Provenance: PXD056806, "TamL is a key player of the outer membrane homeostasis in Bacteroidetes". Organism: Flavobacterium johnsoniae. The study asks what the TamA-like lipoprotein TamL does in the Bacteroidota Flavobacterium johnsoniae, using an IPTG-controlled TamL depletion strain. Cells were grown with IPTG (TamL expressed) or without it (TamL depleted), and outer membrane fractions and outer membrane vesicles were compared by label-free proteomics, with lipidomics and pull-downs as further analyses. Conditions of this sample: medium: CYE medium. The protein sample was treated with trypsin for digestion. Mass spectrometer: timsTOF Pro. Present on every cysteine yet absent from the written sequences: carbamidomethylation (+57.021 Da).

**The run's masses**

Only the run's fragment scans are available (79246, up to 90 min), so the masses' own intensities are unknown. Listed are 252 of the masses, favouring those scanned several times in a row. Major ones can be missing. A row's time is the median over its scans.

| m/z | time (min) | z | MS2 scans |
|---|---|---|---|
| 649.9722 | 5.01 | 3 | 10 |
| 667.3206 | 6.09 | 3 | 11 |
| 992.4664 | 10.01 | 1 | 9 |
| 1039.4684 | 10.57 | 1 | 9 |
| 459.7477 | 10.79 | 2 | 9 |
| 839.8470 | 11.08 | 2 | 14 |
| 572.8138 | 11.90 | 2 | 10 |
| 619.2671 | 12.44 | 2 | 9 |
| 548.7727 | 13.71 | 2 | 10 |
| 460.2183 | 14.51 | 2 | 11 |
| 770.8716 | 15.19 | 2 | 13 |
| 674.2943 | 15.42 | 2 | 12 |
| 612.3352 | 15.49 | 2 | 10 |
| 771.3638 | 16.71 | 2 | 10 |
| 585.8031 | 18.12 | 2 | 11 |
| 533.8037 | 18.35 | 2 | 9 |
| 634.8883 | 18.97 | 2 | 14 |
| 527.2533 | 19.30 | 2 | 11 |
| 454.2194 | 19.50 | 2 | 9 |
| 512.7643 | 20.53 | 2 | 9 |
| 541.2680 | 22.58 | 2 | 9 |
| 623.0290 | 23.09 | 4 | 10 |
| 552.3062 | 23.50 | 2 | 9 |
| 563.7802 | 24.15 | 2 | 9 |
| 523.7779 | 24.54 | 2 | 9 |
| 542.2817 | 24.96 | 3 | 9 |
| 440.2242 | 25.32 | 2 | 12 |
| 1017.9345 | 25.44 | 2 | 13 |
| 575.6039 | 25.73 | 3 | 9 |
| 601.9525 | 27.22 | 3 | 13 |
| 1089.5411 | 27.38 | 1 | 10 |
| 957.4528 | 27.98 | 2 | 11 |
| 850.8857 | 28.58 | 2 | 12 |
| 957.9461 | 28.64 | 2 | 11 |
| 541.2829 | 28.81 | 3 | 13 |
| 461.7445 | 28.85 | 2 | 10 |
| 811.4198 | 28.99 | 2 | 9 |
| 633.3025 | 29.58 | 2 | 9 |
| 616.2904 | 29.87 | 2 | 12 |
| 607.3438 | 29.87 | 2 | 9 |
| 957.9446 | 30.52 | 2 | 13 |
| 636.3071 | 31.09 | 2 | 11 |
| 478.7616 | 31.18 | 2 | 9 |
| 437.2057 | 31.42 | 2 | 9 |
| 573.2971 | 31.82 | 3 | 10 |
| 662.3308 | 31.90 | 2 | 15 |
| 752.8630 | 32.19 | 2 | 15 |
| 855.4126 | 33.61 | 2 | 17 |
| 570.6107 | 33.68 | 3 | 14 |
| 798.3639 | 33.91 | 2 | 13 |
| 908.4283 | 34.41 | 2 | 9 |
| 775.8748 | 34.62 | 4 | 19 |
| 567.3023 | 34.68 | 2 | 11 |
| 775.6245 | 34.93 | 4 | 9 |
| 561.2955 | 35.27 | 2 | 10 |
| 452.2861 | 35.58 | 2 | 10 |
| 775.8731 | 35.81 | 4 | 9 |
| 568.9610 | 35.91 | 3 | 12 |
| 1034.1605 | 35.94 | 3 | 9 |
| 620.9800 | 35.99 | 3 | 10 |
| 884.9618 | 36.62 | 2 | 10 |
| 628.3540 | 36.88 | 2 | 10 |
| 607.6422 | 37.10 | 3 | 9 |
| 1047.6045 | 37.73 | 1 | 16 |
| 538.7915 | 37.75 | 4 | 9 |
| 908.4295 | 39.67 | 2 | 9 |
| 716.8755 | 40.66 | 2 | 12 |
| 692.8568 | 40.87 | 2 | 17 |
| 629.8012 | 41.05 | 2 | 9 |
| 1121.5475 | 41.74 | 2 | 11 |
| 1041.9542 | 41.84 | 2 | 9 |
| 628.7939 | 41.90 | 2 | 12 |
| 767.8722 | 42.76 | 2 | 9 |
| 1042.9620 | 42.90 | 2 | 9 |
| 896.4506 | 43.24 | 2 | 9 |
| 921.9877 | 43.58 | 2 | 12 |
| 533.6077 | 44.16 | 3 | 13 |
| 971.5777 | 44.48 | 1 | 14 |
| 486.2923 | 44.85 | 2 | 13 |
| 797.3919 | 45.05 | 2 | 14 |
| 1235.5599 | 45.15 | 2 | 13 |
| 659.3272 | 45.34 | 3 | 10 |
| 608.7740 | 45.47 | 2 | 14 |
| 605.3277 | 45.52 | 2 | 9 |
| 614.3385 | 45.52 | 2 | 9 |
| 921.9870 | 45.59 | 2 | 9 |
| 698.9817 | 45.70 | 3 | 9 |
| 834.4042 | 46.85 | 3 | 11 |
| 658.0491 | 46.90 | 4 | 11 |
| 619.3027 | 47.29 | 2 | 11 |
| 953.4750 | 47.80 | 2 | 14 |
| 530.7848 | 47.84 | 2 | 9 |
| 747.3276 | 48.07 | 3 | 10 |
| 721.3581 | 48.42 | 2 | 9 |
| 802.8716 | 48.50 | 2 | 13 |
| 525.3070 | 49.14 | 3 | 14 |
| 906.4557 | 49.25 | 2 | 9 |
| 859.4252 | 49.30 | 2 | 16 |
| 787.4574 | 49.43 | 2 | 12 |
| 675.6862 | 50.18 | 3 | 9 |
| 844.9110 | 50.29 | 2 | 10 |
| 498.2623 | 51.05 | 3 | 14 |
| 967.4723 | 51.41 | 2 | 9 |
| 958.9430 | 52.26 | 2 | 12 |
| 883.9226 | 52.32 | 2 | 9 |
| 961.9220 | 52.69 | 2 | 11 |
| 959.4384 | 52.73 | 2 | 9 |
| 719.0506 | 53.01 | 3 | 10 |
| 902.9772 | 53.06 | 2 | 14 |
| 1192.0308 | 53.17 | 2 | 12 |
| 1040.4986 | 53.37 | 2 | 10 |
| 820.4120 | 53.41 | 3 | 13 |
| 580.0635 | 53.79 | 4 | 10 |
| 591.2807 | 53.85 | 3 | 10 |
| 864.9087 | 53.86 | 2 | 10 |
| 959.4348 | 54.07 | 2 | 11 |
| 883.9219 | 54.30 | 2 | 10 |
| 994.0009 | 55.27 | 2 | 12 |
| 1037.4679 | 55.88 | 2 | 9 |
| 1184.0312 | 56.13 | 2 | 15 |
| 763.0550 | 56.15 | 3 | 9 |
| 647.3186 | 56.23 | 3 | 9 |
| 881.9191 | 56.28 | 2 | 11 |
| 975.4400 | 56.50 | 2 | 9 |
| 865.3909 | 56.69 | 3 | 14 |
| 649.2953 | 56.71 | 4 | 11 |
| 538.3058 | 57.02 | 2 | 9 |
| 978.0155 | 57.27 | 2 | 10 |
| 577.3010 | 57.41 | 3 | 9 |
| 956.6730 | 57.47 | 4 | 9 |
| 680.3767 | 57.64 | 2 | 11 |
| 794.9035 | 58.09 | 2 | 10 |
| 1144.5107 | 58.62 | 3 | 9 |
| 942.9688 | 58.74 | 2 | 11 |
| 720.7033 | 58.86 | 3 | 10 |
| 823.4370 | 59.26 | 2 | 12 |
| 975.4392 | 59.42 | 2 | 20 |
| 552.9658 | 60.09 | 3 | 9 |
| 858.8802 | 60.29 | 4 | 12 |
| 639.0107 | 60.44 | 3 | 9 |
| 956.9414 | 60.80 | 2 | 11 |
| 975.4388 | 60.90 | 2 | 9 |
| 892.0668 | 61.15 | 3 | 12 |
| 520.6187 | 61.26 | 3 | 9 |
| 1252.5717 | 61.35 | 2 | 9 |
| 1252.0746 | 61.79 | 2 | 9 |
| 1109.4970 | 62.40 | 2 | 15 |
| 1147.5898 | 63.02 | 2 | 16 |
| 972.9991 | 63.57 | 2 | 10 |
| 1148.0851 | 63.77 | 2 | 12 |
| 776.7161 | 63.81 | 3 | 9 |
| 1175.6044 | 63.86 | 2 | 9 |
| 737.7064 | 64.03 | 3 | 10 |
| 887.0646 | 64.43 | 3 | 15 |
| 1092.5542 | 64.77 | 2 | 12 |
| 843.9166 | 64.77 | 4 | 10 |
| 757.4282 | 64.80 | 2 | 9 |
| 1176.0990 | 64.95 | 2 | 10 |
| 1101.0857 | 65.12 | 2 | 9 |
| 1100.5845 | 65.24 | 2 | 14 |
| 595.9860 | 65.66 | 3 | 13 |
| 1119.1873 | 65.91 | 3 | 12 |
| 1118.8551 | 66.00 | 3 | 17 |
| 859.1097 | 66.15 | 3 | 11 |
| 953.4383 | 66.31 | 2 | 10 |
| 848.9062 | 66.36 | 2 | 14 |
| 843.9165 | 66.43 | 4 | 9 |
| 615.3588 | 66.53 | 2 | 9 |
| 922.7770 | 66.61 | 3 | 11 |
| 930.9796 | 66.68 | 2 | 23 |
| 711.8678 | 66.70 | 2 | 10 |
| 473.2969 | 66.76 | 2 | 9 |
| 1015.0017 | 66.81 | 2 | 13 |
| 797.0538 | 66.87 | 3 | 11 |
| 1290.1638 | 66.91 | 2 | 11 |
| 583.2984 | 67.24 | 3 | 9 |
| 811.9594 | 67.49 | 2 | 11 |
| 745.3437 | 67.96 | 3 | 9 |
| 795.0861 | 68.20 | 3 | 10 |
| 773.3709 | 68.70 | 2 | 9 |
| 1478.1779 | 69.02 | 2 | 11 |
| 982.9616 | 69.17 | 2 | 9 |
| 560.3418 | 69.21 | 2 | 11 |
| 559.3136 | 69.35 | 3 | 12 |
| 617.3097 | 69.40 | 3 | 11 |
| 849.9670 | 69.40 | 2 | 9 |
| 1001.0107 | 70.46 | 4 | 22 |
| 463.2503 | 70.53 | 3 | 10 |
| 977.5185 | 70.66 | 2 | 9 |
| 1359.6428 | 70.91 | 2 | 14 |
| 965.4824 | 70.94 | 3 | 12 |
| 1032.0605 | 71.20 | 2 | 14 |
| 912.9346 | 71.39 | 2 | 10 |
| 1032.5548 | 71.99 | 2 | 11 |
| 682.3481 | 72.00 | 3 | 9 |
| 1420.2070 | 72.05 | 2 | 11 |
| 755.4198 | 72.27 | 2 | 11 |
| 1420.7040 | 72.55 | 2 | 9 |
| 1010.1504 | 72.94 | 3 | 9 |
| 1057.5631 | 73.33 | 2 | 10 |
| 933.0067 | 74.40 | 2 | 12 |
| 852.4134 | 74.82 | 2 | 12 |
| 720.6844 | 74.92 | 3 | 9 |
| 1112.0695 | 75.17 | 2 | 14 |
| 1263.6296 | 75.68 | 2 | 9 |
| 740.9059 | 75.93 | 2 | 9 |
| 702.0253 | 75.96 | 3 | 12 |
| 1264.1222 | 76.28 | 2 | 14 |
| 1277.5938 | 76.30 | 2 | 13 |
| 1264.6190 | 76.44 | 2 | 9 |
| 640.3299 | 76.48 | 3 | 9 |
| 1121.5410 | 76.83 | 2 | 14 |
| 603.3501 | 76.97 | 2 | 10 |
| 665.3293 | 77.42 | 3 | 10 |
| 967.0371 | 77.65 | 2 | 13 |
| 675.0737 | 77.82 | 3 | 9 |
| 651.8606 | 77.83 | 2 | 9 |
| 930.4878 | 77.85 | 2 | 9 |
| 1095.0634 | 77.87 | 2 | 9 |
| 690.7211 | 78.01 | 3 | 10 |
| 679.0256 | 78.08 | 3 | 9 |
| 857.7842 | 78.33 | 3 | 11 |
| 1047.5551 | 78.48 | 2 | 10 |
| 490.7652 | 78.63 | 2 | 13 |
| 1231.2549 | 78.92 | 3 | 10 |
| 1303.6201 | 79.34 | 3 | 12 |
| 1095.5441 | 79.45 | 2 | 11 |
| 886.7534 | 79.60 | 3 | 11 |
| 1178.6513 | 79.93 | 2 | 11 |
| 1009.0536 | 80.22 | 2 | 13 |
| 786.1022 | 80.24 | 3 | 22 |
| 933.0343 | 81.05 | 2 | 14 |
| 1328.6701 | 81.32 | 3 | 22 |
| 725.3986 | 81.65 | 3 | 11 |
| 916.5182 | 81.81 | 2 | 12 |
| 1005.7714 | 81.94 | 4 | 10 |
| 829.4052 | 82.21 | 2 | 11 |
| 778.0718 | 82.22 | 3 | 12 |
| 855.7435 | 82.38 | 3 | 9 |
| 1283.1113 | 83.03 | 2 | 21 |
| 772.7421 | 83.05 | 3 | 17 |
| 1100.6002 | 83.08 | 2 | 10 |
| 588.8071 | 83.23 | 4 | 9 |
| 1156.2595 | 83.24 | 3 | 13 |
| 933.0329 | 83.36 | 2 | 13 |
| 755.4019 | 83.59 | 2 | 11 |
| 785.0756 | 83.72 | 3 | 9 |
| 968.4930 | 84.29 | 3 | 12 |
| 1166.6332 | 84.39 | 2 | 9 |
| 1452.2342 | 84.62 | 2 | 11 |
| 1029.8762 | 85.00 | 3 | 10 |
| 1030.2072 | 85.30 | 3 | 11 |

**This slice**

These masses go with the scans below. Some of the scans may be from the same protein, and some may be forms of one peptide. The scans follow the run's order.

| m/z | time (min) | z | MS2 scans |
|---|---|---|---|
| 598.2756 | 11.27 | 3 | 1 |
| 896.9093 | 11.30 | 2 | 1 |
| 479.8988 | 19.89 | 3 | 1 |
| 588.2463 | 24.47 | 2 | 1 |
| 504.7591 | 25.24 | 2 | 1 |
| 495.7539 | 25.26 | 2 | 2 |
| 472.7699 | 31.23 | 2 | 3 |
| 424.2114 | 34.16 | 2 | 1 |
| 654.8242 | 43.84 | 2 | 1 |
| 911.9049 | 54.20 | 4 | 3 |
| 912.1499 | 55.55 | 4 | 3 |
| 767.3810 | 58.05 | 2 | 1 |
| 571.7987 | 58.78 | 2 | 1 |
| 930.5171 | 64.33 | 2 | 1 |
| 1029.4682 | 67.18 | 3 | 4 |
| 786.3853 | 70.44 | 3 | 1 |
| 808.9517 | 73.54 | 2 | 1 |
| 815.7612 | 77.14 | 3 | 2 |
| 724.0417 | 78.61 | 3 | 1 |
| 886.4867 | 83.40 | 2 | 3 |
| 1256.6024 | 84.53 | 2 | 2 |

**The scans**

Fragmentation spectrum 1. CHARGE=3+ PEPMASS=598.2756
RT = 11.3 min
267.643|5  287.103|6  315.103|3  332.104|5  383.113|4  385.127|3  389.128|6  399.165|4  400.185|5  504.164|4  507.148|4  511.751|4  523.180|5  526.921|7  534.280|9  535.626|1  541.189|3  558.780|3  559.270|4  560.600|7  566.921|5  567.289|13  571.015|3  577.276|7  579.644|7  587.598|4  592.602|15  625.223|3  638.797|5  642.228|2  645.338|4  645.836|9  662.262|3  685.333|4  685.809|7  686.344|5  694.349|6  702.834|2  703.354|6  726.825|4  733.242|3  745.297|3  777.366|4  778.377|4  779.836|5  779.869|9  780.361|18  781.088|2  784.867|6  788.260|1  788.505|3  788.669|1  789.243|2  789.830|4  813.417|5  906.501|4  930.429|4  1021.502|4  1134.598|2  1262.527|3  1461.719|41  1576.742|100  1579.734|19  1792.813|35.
Annotation:
267.643	y4++
332.104	b3
389.128	b4
504.164	b5
534.280	y4
558.780	y9-NH3++
567.289	y9++
592.602	p-NH3+++
642.228	b7-H2O
645.338	y11++
777.366	y6
779.869	y14-H2O++
780.361	y14-NH3++
1461.719	y13
1576.742	y14
1792.813	p
Proposed sequence: DTDGDGVIDKQDACRK (90%)

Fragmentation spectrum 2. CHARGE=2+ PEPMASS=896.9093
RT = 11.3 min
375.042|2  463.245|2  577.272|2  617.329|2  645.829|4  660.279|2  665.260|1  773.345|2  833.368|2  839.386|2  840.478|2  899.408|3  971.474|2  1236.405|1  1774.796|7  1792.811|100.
Annotation:
463.245	y3
773.345	b8
839.386	y15++
1792.811	p
Proposed sequence: DTDGDGVIDKQDACRK (60%)

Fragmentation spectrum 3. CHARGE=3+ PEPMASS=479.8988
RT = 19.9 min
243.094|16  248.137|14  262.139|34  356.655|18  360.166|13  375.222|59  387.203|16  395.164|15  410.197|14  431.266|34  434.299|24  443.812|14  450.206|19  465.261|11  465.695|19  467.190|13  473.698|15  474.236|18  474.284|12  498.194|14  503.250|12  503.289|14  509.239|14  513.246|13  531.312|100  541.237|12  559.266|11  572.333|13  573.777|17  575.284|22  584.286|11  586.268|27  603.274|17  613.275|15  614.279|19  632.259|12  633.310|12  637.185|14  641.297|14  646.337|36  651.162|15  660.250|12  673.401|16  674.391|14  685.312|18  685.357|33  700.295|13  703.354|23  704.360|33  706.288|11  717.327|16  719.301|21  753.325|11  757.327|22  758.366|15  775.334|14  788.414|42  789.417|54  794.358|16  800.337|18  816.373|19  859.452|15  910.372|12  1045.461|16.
Annotation:
248.137	a2
262.139	y2
375.222	y3
387.203	b3-NH3
473.698	b9-H2O++
474.284	y4
531.312	y5
603.274	b5-NH3
646.337	y6
685.357	y7-H2O
703.354	y7
717.327	b6-H2O
775.334	b7-NH3
1045.461	b10-H2O
Proposed sequence: QFKDTDGDGVIDK (99%)

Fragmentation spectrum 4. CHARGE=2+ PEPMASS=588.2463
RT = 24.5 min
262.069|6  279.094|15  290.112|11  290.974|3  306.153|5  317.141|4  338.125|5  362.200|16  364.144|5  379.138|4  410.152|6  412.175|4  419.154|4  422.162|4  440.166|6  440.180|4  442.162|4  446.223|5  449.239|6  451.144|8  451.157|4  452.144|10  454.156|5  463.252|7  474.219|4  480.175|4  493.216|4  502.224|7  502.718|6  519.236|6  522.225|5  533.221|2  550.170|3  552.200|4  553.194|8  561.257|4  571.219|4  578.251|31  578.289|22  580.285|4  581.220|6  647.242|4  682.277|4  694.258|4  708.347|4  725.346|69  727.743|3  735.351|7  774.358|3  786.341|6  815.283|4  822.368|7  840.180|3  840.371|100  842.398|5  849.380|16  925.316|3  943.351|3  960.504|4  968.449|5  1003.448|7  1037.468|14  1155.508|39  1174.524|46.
Annotation:
362.200	y3
412.175	y7-NH3++
446.223	y4-NH3
451.144	b4
463.252	y4
493.216	y8-H2O++
502.224	y8++
522.225	y9-NH3++
561.257	y5-NH3
578.289	y5
725.346	y6
822.368	y7-H2O
840.371	y7
925.316	b8-NH3
1003.448	y8
Proposed sequence: DGYDFDTQSK (99%)

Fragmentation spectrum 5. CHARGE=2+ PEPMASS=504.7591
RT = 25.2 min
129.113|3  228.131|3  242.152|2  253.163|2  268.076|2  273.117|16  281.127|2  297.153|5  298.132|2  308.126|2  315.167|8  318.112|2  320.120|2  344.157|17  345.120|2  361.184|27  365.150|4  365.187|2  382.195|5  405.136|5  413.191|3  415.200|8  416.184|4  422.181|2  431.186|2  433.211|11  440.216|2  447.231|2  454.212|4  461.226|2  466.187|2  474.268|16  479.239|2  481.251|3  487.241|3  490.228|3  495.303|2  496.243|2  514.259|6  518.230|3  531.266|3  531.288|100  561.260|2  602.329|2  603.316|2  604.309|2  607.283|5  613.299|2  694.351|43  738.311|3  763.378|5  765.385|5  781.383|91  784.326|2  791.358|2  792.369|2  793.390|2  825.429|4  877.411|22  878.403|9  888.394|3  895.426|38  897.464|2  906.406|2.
Annotation:
129.113	imm R
242.152	int. GIA
273.117	y2-NH3
297.153	b3-H2O
308.126	int. SYG
315.167	b3
344.157	y3-NH3
361.184	y3
474.268	y4
496.243	p-NH3++
514.259	y5-NH3
531.288	y5
694.351	y6
763.378	y7-H2O
781.383	y7
877.411	y8-H2O
878.403	y8-NH3
895.426	y8
Proposed sequence: LNSYGIADR (99%)

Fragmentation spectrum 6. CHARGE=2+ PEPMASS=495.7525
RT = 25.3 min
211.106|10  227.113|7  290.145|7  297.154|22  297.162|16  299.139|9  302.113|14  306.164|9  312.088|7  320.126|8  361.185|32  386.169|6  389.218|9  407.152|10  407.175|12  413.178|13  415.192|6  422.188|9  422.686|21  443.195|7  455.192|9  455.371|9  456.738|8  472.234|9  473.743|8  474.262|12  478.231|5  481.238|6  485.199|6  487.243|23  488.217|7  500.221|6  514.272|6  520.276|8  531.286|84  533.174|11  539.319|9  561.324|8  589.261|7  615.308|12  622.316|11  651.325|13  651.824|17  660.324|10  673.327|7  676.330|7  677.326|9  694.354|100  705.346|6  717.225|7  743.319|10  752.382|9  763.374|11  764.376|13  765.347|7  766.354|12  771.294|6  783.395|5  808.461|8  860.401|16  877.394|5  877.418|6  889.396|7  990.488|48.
Against scan 5, this peptide measures about 18.01 Da lighter. Recurring here: that scan's y3, y4, y5 and y6. Shifted by that mass: scan 5's b3 to 297.154, y7 to 763.374, y8 to 877.418.
Annotation:
211.106	b2-NH3
290.145	y2
297.154	b3
361.185	y3
443.195	b4-NH3
474.262	y4
487.243	p-NH3++
500.221	b5-NH3
531.286	y5
676.330	y6-H2O
677.326	y6-NH3
694.354	y6
763.374	y7
860.401	y8-NH3
877.418	y8
Proposed sequence: LNS[Dehydrated]YGIADR (90%)

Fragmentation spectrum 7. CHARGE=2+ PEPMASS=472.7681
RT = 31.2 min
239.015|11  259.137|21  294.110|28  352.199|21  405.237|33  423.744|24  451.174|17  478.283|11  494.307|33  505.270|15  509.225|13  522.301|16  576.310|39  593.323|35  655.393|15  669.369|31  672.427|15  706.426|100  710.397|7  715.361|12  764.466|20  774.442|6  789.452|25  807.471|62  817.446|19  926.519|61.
Annotation:
259.137	y2-NH3
352.199	b3
494.307	a5
505.270	y4-NH3
522.301	b5
576.310	y5-NH3
669.369	b6
706.426	y6
789.452	y7-H2O
807.471	y7
Proposed sequence: HTLAVFTR (99%)

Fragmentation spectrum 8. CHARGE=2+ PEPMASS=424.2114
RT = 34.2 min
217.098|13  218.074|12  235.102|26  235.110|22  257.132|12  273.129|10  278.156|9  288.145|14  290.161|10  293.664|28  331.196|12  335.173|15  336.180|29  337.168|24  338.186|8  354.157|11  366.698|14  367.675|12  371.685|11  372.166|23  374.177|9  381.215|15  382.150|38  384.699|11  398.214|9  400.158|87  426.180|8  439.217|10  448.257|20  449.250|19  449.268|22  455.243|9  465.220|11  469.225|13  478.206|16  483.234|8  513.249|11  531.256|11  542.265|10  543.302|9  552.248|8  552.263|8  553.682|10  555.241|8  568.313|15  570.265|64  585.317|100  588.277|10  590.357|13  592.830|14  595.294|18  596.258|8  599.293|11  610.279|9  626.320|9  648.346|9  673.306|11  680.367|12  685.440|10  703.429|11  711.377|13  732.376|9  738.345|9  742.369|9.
Annotation:
235.110	a2
278.156	y2
335.173	y3
366.698	y6++
372.166	a3
382.150	b3-H2O
398.214	int. FHL
400.158	b3
448.257	y4
513.249	b4
552.263	b5-H2O
570.265	b5
585.317	y5
732.376	y6
Proposed sequence: DFHLGMK (95%)

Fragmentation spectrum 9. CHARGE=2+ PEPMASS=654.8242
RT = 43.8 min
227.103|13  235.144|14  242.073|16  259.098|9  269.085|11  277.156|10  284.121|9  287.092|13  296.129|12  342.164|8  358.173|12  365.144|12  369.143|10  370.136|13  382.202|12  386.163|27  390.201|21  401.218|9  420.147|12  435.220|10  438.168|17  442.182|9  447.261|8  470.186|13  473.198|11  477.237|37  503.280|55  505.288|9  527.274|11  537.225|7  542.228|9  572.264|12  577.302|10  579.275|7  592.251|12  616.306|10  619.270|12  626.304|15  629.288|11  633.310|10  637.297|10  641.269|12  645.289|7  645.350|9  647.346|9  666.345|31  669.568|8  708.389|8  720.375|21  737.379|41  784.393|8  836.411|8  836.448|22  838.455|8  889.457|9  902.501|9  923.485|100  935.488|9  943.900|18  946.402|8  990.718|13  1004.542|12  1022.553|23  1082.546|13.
Annotation:
269.085	b3-H2O
277.156	int. YL
358.173	a4
369.143	b4-NH3
386.163	b4
390.201	y3
447.261	int. VAYL
473.198	b5
503.280	y4
572.264	b6
626.304	y11++
666.345	y5
737.379	y6
836.448	y7
923.485	y8
1004.542	y9-H2O
1022.553	y9
Proposed sequence: GN[Deamidated]NVSVAYLENK (80%); GNN[Deamidated]VSVAYLENK (15%)

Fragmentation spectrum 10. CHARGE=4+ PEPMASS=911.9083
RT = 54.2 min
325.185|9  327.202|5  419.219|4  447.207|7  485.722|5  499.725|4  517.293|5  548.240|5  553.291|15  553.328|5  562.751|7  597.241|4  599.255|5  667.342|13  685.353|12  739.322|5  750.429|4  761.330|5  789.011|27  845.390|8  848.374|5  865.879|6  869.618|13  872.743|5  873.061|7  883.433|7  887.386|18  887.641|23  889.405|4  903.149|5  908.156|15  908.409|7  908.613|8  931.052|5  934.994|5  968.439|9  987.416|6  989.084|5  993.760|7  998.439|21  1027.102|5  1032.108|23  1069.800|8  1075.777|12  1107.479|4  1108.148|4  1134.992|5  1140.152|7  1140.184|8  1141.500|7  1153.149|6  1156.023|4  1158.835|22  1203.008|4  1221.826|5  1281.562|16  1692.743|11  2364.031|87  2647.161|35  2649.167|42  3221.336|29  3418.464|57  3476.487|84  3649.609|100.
Annotation:
325.185	b4
553.291	b6
667.342	b7
685.353	y7
845.390	y8
968.439	y18++
987.416	b27+++
998.439	b10
1107.479	y30+++
1158.835	y32+++
1281.562	b12
1692.743	y16
2364.031	y22
2647.161	y24
3221.336	y29
Proposed sequence: VAGPVENNGCPWPDTDKDGVFDKDDACPDTAGPK (90%)

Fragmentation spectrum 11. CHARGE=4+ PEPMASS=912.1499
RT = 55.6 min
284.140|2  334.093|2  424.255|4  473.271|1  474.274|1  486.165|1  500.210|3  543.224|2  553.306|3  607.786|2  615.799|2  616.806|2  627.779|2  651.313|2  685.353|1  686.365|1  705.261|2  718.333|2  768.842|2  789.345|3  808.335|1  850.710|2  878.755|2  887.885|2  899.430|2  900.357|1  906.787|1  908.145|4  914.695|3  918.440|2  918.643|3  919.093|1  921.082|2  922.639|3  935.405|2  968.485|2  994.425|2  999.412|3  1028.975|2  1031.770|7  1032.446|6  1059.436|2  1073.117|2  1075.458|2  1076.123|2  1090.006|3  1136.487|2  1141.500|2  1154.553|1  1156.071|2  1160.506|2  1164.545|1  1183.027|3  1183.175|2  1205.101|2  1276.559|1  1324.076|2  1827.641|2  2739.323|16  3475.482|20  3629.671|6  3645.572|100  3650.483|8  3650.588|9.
Annotation:
424.255	b5
473.271	y5
553.306	b6
685.353	y7
768.842	y14++
850.710	y23+++
999.412	b10
1031.770	y28+++
1324.076	y24++
3475.482	y32
3645.572	p
Proposed sequence: VAGPVENN[Deamidated]GCPWPDTDKDGVFDKDDACPDTAGPK (50%); VAGPVEN[Deamidated]NGCPWPDTDKDGVFDKDDACPDTAGPK (10%)

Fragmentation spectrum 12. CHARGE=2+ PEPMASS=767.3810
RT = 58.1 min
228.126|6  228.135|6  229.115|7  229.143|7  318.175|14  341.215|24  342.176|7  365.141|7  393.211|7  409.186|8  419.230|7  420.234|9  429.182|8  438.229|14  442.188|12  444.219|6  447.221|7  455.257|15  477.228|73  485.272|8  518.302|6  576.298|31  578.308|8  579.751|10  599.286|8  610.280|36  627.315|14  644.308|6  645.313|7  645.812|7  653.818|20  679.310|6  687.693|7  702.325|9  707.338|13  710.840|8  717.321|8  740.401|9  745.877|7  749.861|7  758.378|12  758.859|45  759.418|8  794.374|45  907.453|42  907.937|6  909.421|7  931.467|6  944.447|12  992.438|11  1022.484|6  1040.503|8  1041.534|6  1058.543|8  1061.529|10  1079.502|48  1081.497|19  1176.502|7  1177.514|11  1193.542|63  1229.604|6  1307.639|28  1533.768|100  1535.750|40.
Annotation:
228.135	b2
341.215	b3
342.176	int. NLN
438.229	b4-NH3
455.257	b4
477.228	y4
576.298	y5
610.280	b6-NH3
627.315	b6
645.313	y12-NH3++
645.812	y12-NH3++ isotope
653.818	y12++
702.325	y13-NH3++
707.338	y6
710.840	y13++
740.401	b7
758.378	p-H2O++
758.859	p-NH3++
794.374	y7
907.453	y8
1022.484	y9
1040.503	b10-NH3
1079.502	y10
1176.502	y11-NH3
1193.542	y11
Proposed sequence: LNLNGDISMVSENK (99%)

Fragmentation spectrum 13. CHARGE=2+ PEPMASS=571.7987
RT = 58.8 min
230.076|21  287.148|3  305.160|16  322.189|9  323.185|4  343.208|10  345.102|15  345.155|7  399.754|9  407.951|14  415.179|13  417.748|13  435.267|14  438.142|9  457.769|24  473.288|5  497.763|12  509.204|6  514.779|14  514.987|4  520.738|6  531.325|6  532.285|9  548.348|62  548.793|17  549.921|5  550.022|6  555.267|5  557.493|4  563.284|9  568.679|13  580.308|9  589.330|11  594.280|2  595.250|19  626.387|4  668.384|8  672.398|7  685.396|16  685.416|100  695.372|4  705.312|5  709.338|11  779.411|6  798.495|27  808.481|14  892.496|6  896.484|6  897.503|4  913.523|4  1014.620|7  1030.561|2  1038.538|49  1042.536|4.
Annotation:
230.076	b2
305.160	y2-NH3
322.189	y2
343.208	y5++
345.102	b3
399.754	y6++
435.267	y3
514.779	y8++
531.325	y4-NH3
548.348	y4
563.284	p-NH3++
595.250	b5
668.384	y5-NH3
685.416	y5
798.495	y6
896.484	y7-NH3
913.523	y7
Proposed sequence: NDDIHLLFR (99%)

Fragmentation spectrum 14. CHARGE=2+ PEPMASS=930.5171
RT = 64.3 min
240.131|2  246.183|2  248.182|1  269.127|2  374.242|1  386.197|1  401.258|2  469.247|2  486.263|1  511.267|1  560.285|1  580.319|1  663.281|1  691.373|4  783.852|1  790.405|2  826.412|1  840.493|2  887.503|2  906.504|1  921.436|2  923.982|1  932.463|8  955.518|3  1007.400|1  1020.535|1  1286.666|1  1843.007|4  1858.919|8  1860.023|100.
Annotation:
246.183	y2
374.242	y3
386.197	b4
580.319	b11++
840.493	b8
887.503	y8-H2O
955.518	b9
1020.535	y9
1860.023	p
Proposed sequence: SIANVNKLN[Deamidated]GFLVDQVK (85%)

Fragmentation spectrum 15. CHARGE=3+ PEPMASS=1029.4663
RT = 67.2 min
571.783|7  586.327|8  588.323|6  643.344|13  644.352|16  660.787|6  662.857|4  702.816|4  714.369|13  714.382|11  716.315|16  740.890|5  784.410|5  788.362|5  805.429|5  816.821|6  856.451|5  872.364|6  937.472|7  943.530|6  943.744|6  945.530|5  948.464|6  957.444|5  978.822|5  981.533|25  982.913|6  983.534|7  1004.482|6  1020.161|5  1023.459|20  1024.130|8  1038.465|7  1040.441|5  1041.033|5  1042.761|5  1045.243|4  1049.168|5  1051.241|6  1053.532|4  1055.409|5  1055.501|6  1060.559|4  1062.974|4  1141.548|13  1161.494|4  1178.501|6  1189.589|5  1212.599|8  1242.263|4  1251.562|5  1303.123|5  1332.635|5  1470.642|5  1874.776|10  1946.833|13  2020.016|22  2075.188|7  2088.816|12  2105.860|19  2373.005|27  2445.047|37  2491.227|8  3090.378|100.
Annotation:
586.327	y5
643.344	y6
714.382	y7
716.315	b13++
981.533	y10
1023.459	p-H2O+++
1141.548	y11
1178.501	b22-NH3++
1212.599	y12
1470.642	b28++
1874.776	b17
2088.816	b19-NH3
2105.860	b19
2373.005	b22
Proposed sequence: GCPWKDSDGDSLLDNVDACPAVAGPVENK (90%)

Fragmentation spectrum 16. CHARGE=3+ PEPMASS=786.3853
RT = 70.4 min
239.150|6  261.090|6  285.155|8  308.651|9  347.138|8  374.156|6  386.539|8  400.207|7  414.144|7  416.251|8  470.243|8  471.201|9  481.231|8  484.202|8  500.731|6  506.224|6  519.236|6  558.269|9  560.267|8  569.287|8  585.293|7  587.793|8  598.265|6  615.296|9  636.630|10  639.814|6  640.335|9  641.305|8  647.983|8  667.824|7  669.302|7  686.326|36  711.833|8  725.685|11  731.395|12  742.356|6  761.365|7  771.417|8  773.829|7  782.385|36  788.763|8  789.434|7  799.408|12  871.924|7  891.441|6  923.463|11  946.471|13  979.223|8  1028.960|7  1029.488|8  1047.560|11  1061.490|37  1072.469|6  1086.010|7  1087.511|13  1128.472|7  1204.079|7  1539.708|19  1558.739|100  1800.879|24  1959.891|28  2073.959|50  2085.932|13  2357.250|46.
Annotation:
285.155	int. AVN
470.243	y4
471.201	int. FGHE
558.269	b5
587.793	y10++
598.265	b6-NH3
615.296	b6
669.302	b7-NH3
686.326	b7
771.417	a8
782.385	b8-NH3
799.408	b8
871.924	y16++
891.441	y17-H2O++
946.471	y8
1028.960	y19-NH3++
1061.490	y9
1558.739	y14
1959.891	y18
2073.959	y19
Proposed sequence: IAVNCGAIPEGTIDSELFGHEK (90%)

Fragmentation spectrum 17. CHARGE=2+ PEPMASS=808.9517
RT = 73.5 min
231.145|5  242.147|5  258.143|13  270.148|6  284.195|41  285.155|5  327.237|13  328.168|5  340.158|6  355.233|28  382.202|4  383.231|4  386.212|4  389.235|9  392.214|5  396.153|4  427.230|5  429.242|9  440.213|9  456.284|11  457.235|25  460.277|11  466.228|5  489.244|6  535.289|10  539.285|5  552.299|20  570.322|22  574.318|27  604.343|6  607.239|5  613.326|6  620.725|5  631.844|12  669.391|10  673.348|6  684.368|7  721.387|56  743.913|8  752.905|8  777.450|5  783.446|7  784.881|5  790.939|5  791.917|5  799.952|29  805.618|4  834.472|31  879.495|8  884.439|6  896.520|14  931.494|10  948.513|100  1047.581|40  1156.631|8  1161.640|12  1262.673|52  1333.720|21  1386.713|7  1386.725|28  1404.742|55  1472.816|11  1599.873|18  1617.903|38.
Annotation:
258.143	y2-H2O
284.195	b3
327.237	a4
355.233	b4
389.235	y3
456.284	b5
460.277	y4
489.244	int. NLFN
570.322	b6
574.318	y5
631.844	y11++
669.391	b7
721.387	y6
799.952	p-H2O++
834.472	y7
879.495	b9-NH3
896.520	b9
931.494	y8-NH3
948.513	y8
1047.581	y9
1262.673	y11
1333.720	y12
1386.725	y13-H2O
1404.742	y13
Proposed sequence: IVAATNVNLFNAIEK (99%)

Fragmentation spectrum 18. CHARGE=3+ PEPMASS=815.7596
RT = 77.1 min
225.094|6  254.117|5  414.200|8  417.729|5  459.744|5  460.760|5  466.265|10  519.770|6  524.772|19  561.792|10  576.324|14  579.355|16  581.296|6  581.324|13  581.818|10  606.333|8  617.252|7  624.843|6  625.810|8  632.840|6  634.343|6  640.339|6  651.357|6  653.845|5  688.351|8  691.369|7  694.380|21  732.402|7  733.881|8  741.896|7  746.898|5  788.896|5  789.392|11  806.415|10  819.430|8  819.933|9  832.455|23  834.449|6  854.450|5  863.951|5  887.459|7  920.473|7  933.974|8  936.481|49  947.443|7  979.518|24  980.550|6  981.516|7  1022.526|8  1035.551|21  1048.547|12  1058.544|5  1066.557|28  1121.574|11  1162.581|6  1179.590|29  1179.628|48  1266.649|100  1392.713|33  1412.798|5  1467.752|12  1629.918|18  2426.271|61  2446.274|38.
Annotation:
459.744	y8-H2O++
466.265	y4
524.772	b9-H2O++
561.792	y10++
579.355	y5
581.296	y11-H2O++
581.324	b10-H2O++
581.818	b10-NH3++
624.843	b11-H2O++
653.845	b12-NH3++
694.380	y6
733.881	y14++
746.898	b14-NH3++
819.430	b15++
819.933	b15++ isotope
832.455	b7
863.951	y16++
933.974	b17++
936.481	y8
979.518	b8
981.516	b18-H2O++
1035.551	y9
1048.547	b9-H2O
1066.557	b9
1162.581	y11-NH3
1179.590	y11
1179.628	b10
1266.649	b11
1392.713	b13-H2O
Proposed sequence: FKTDINLFSISGSVQNDLYGVK (99%)

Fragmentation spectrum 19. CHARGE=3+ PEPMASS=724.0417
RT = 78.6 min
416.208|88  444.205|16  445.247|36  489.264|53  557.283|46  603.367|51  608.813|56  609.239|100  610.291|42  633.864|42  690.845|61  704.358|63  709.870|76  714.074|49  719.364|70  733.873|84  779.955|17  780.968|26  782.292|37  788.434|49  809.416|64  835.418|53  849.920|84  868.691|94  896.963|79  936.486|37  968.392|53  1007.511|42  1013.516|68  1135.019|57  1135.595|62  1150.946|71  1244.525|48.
Annotation:
416.208	a4
444.205	b4
557.283	b5
704.358	b6
733.873	y14++
Proposed sequence: TDINLFSISGSVQNDLYGVK (60%)

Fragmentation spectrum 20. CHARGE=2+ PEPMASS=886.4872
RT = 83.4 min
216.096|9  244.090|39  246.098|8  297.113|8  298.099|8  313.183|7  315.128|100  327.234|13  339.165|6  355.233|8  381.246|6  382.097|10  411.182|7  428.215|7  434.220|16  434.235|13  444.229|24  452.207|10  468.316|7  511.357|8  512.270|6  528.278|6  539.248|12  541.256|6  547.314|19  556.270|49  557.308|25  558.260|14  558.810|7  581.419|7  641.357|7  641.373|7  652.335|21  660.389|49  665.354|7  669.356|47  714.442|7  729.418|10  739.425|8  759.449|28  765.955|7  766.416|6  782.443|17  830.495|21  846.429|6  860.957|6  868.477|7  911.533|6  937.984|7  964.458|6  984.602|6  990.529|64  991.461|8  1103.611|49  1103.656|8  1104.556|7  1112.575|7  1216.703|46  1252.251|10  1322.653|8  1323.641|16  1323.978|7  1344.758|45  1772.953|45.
Annotation:
216.096	a2
244.090	b2
298.099	b3-NH3
315.128	b3
355.233	int. LQI
411.182	b4-NH3
428.215	b4
434.220	y4
444.229	int. LCAV
468.316	int. LQIL
528.278	a5
539.248	b5-NH3
547.314	y5
556.270	b5
641.357	a6
652.335	b6-NH3
660.389	y6
669.356	b6
729.418	y13++
759.449	y7
782.443	b7
830.495	y8
990.529	y9
1103.611	y10
1112.575	b10
1216.703	y11
1344.758	y12
Proposed sequence: NEALQILCAVLLTGEK (99%)

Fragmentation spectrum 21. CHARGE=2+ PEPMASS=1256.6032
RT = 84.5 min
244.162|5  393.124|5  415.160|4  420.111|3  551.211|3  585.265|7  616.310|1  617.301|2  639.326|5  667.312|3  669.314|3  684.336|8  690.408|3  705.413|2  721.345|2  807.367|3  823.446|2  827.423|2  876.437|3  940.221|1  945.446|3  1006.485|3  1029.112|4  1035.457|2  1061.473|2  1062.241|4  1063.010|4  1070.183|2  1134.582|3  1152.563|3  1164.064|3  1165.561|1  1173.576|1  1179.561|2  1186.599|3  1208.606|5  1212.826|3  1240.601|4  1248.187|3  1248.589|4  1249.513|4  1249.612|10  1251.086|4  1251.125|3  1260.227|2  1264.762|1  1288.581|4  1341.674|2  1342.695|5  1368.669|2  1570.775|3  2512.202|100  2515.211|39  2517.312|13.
Annotation:
244.162	y2
415.160	b4
585.265	b6
667.312	b7-NH3
684.336	b7
945.446	b9
1134.582	y10-NH3
1164.064	y21++
1173.576	b11
1208.606	y11
2512.202	p
Proposed sequence: NANN[Deamidated]GLVNFDIMGPSFMFNIAPK (75%); NAN[Deamidated]NGLVNFDIMGPSFMFNIAPK (10%)

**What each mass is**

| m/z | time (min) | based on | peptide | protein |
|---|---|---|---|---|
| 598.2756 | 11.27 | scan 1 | DTDGDGVIDKQDACRK | OmpA/MotB domain protein (A5FHI0) |
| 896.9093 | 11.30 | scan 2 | DTDGDGVIDKQDACRK (uncertain) | OmpA/MotB domain protein (A5FHI0), if the peptide is right |
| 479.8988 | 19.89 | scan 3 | QFKDTDGDGVIDK | OmpA/MotB domain protein (A5FHI0) |
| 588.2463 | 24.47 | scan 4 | DGYDFDTQSK | OmpA/MotB domain protein (A5FHI0) |
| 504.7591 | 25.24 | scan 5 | LNSYGIADR | OmpA/MotB domain protein (A5FHI0) |
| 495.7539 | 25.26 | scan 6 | LNS[Dehydrated]YGIADR | OmpA/MotB domain protein (A5FHI0) |
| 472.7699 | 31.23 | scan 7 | HTLAVFTR | OmpA/MotB domain protein (A5FHI0) |
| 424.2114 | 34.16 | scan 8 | DFHLGMK | OmpA/MotB domain protein (A5FHI0) |
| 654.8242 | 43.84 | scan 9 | GN[Deamidated]NVSVAYLENK (site uncertain) | OmpA/MotB domain protein (A5FHI0) |
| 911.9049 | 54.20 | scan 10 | VAGPVENNGCPWPDTDKDGVFDKDDACPDTAGPK | OmpA/MotB domain protein (A5FHI0) |
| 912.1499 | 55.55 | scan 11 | VAGPVENN[Deamidated]GCPWPDTDKDGVFDKDDACPDTAGPK (uncertain) | OmpA/MotB domain protein (A5FHI0), if the peptide is right |
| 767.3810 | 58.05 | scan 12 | LNLNGDISMVSENK | OmpA/MotB domain protein (A5FHI0) |
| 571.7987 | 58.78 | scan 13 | NDDIHLLFR | Regulatory protein, Fis family (A0A1M5FQ55) |
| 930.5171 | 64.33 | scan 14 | SIANVNKLN[Deamidated]GFLVDQVK | OmpA/MotB domain protein (A5FHI0) |
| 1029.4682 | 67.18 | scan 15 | GCPWKDSDGDSLLDNVDACPAVAGPVENK | OmpA/MotB domain protein (A5FHI0) |
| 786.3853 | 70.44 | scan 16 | IAVNCGAIPEGTIDSELFGHEK | Regulatory protein, Fis family (A0A1M5FQ55) |
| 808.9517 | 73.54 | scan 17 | IVAATNVNLFNAIEK | Regulatory protein, Fis family (A0A1M5FQ55) |
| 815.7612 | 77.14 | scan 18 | FKTDINLFSISGSVQNDLYGVK | OmpA/MotB domain protein (A5FHI0) |
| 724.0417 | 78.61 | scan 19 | TDINLFSISGSVQNDLYGVK (uncertain) | OmpA/MotB domain protein (A5FHI0), if the peptide is right |
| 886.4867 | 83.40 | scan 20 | NEALQILCAVLLTGEK | murA |
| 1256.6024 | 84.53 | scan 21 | NANN[Deamidated]GLVNFDIMGPSFMFNIAPK (site uncertain) | OmpA/MotB domain protein (A5FHI0) |

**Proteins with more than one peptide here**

- Scans 1, 3, 4, 5, 6, 7, 8, 9, 10, 12, 14, 15, 18 and 21: 13 peptides of OmpA/MotB domain protein (Fjoh_2321, A5FHI0). These scans cover residues 48-69, 76-85, 90-120, 123-139, 200-211, 363-385, 442-448, 455-507 and 511-539 of its 727 residues. Scans 2, 11 and 19 may belong here too.
- Scans 13, 16 and 17: 3 peptides of Regulatory protein, Fis family (SAMN05444388_10148, A0A1M5FQ55). These scans cover residues 86-107, 169-183 and 208-216 of its 439 residues.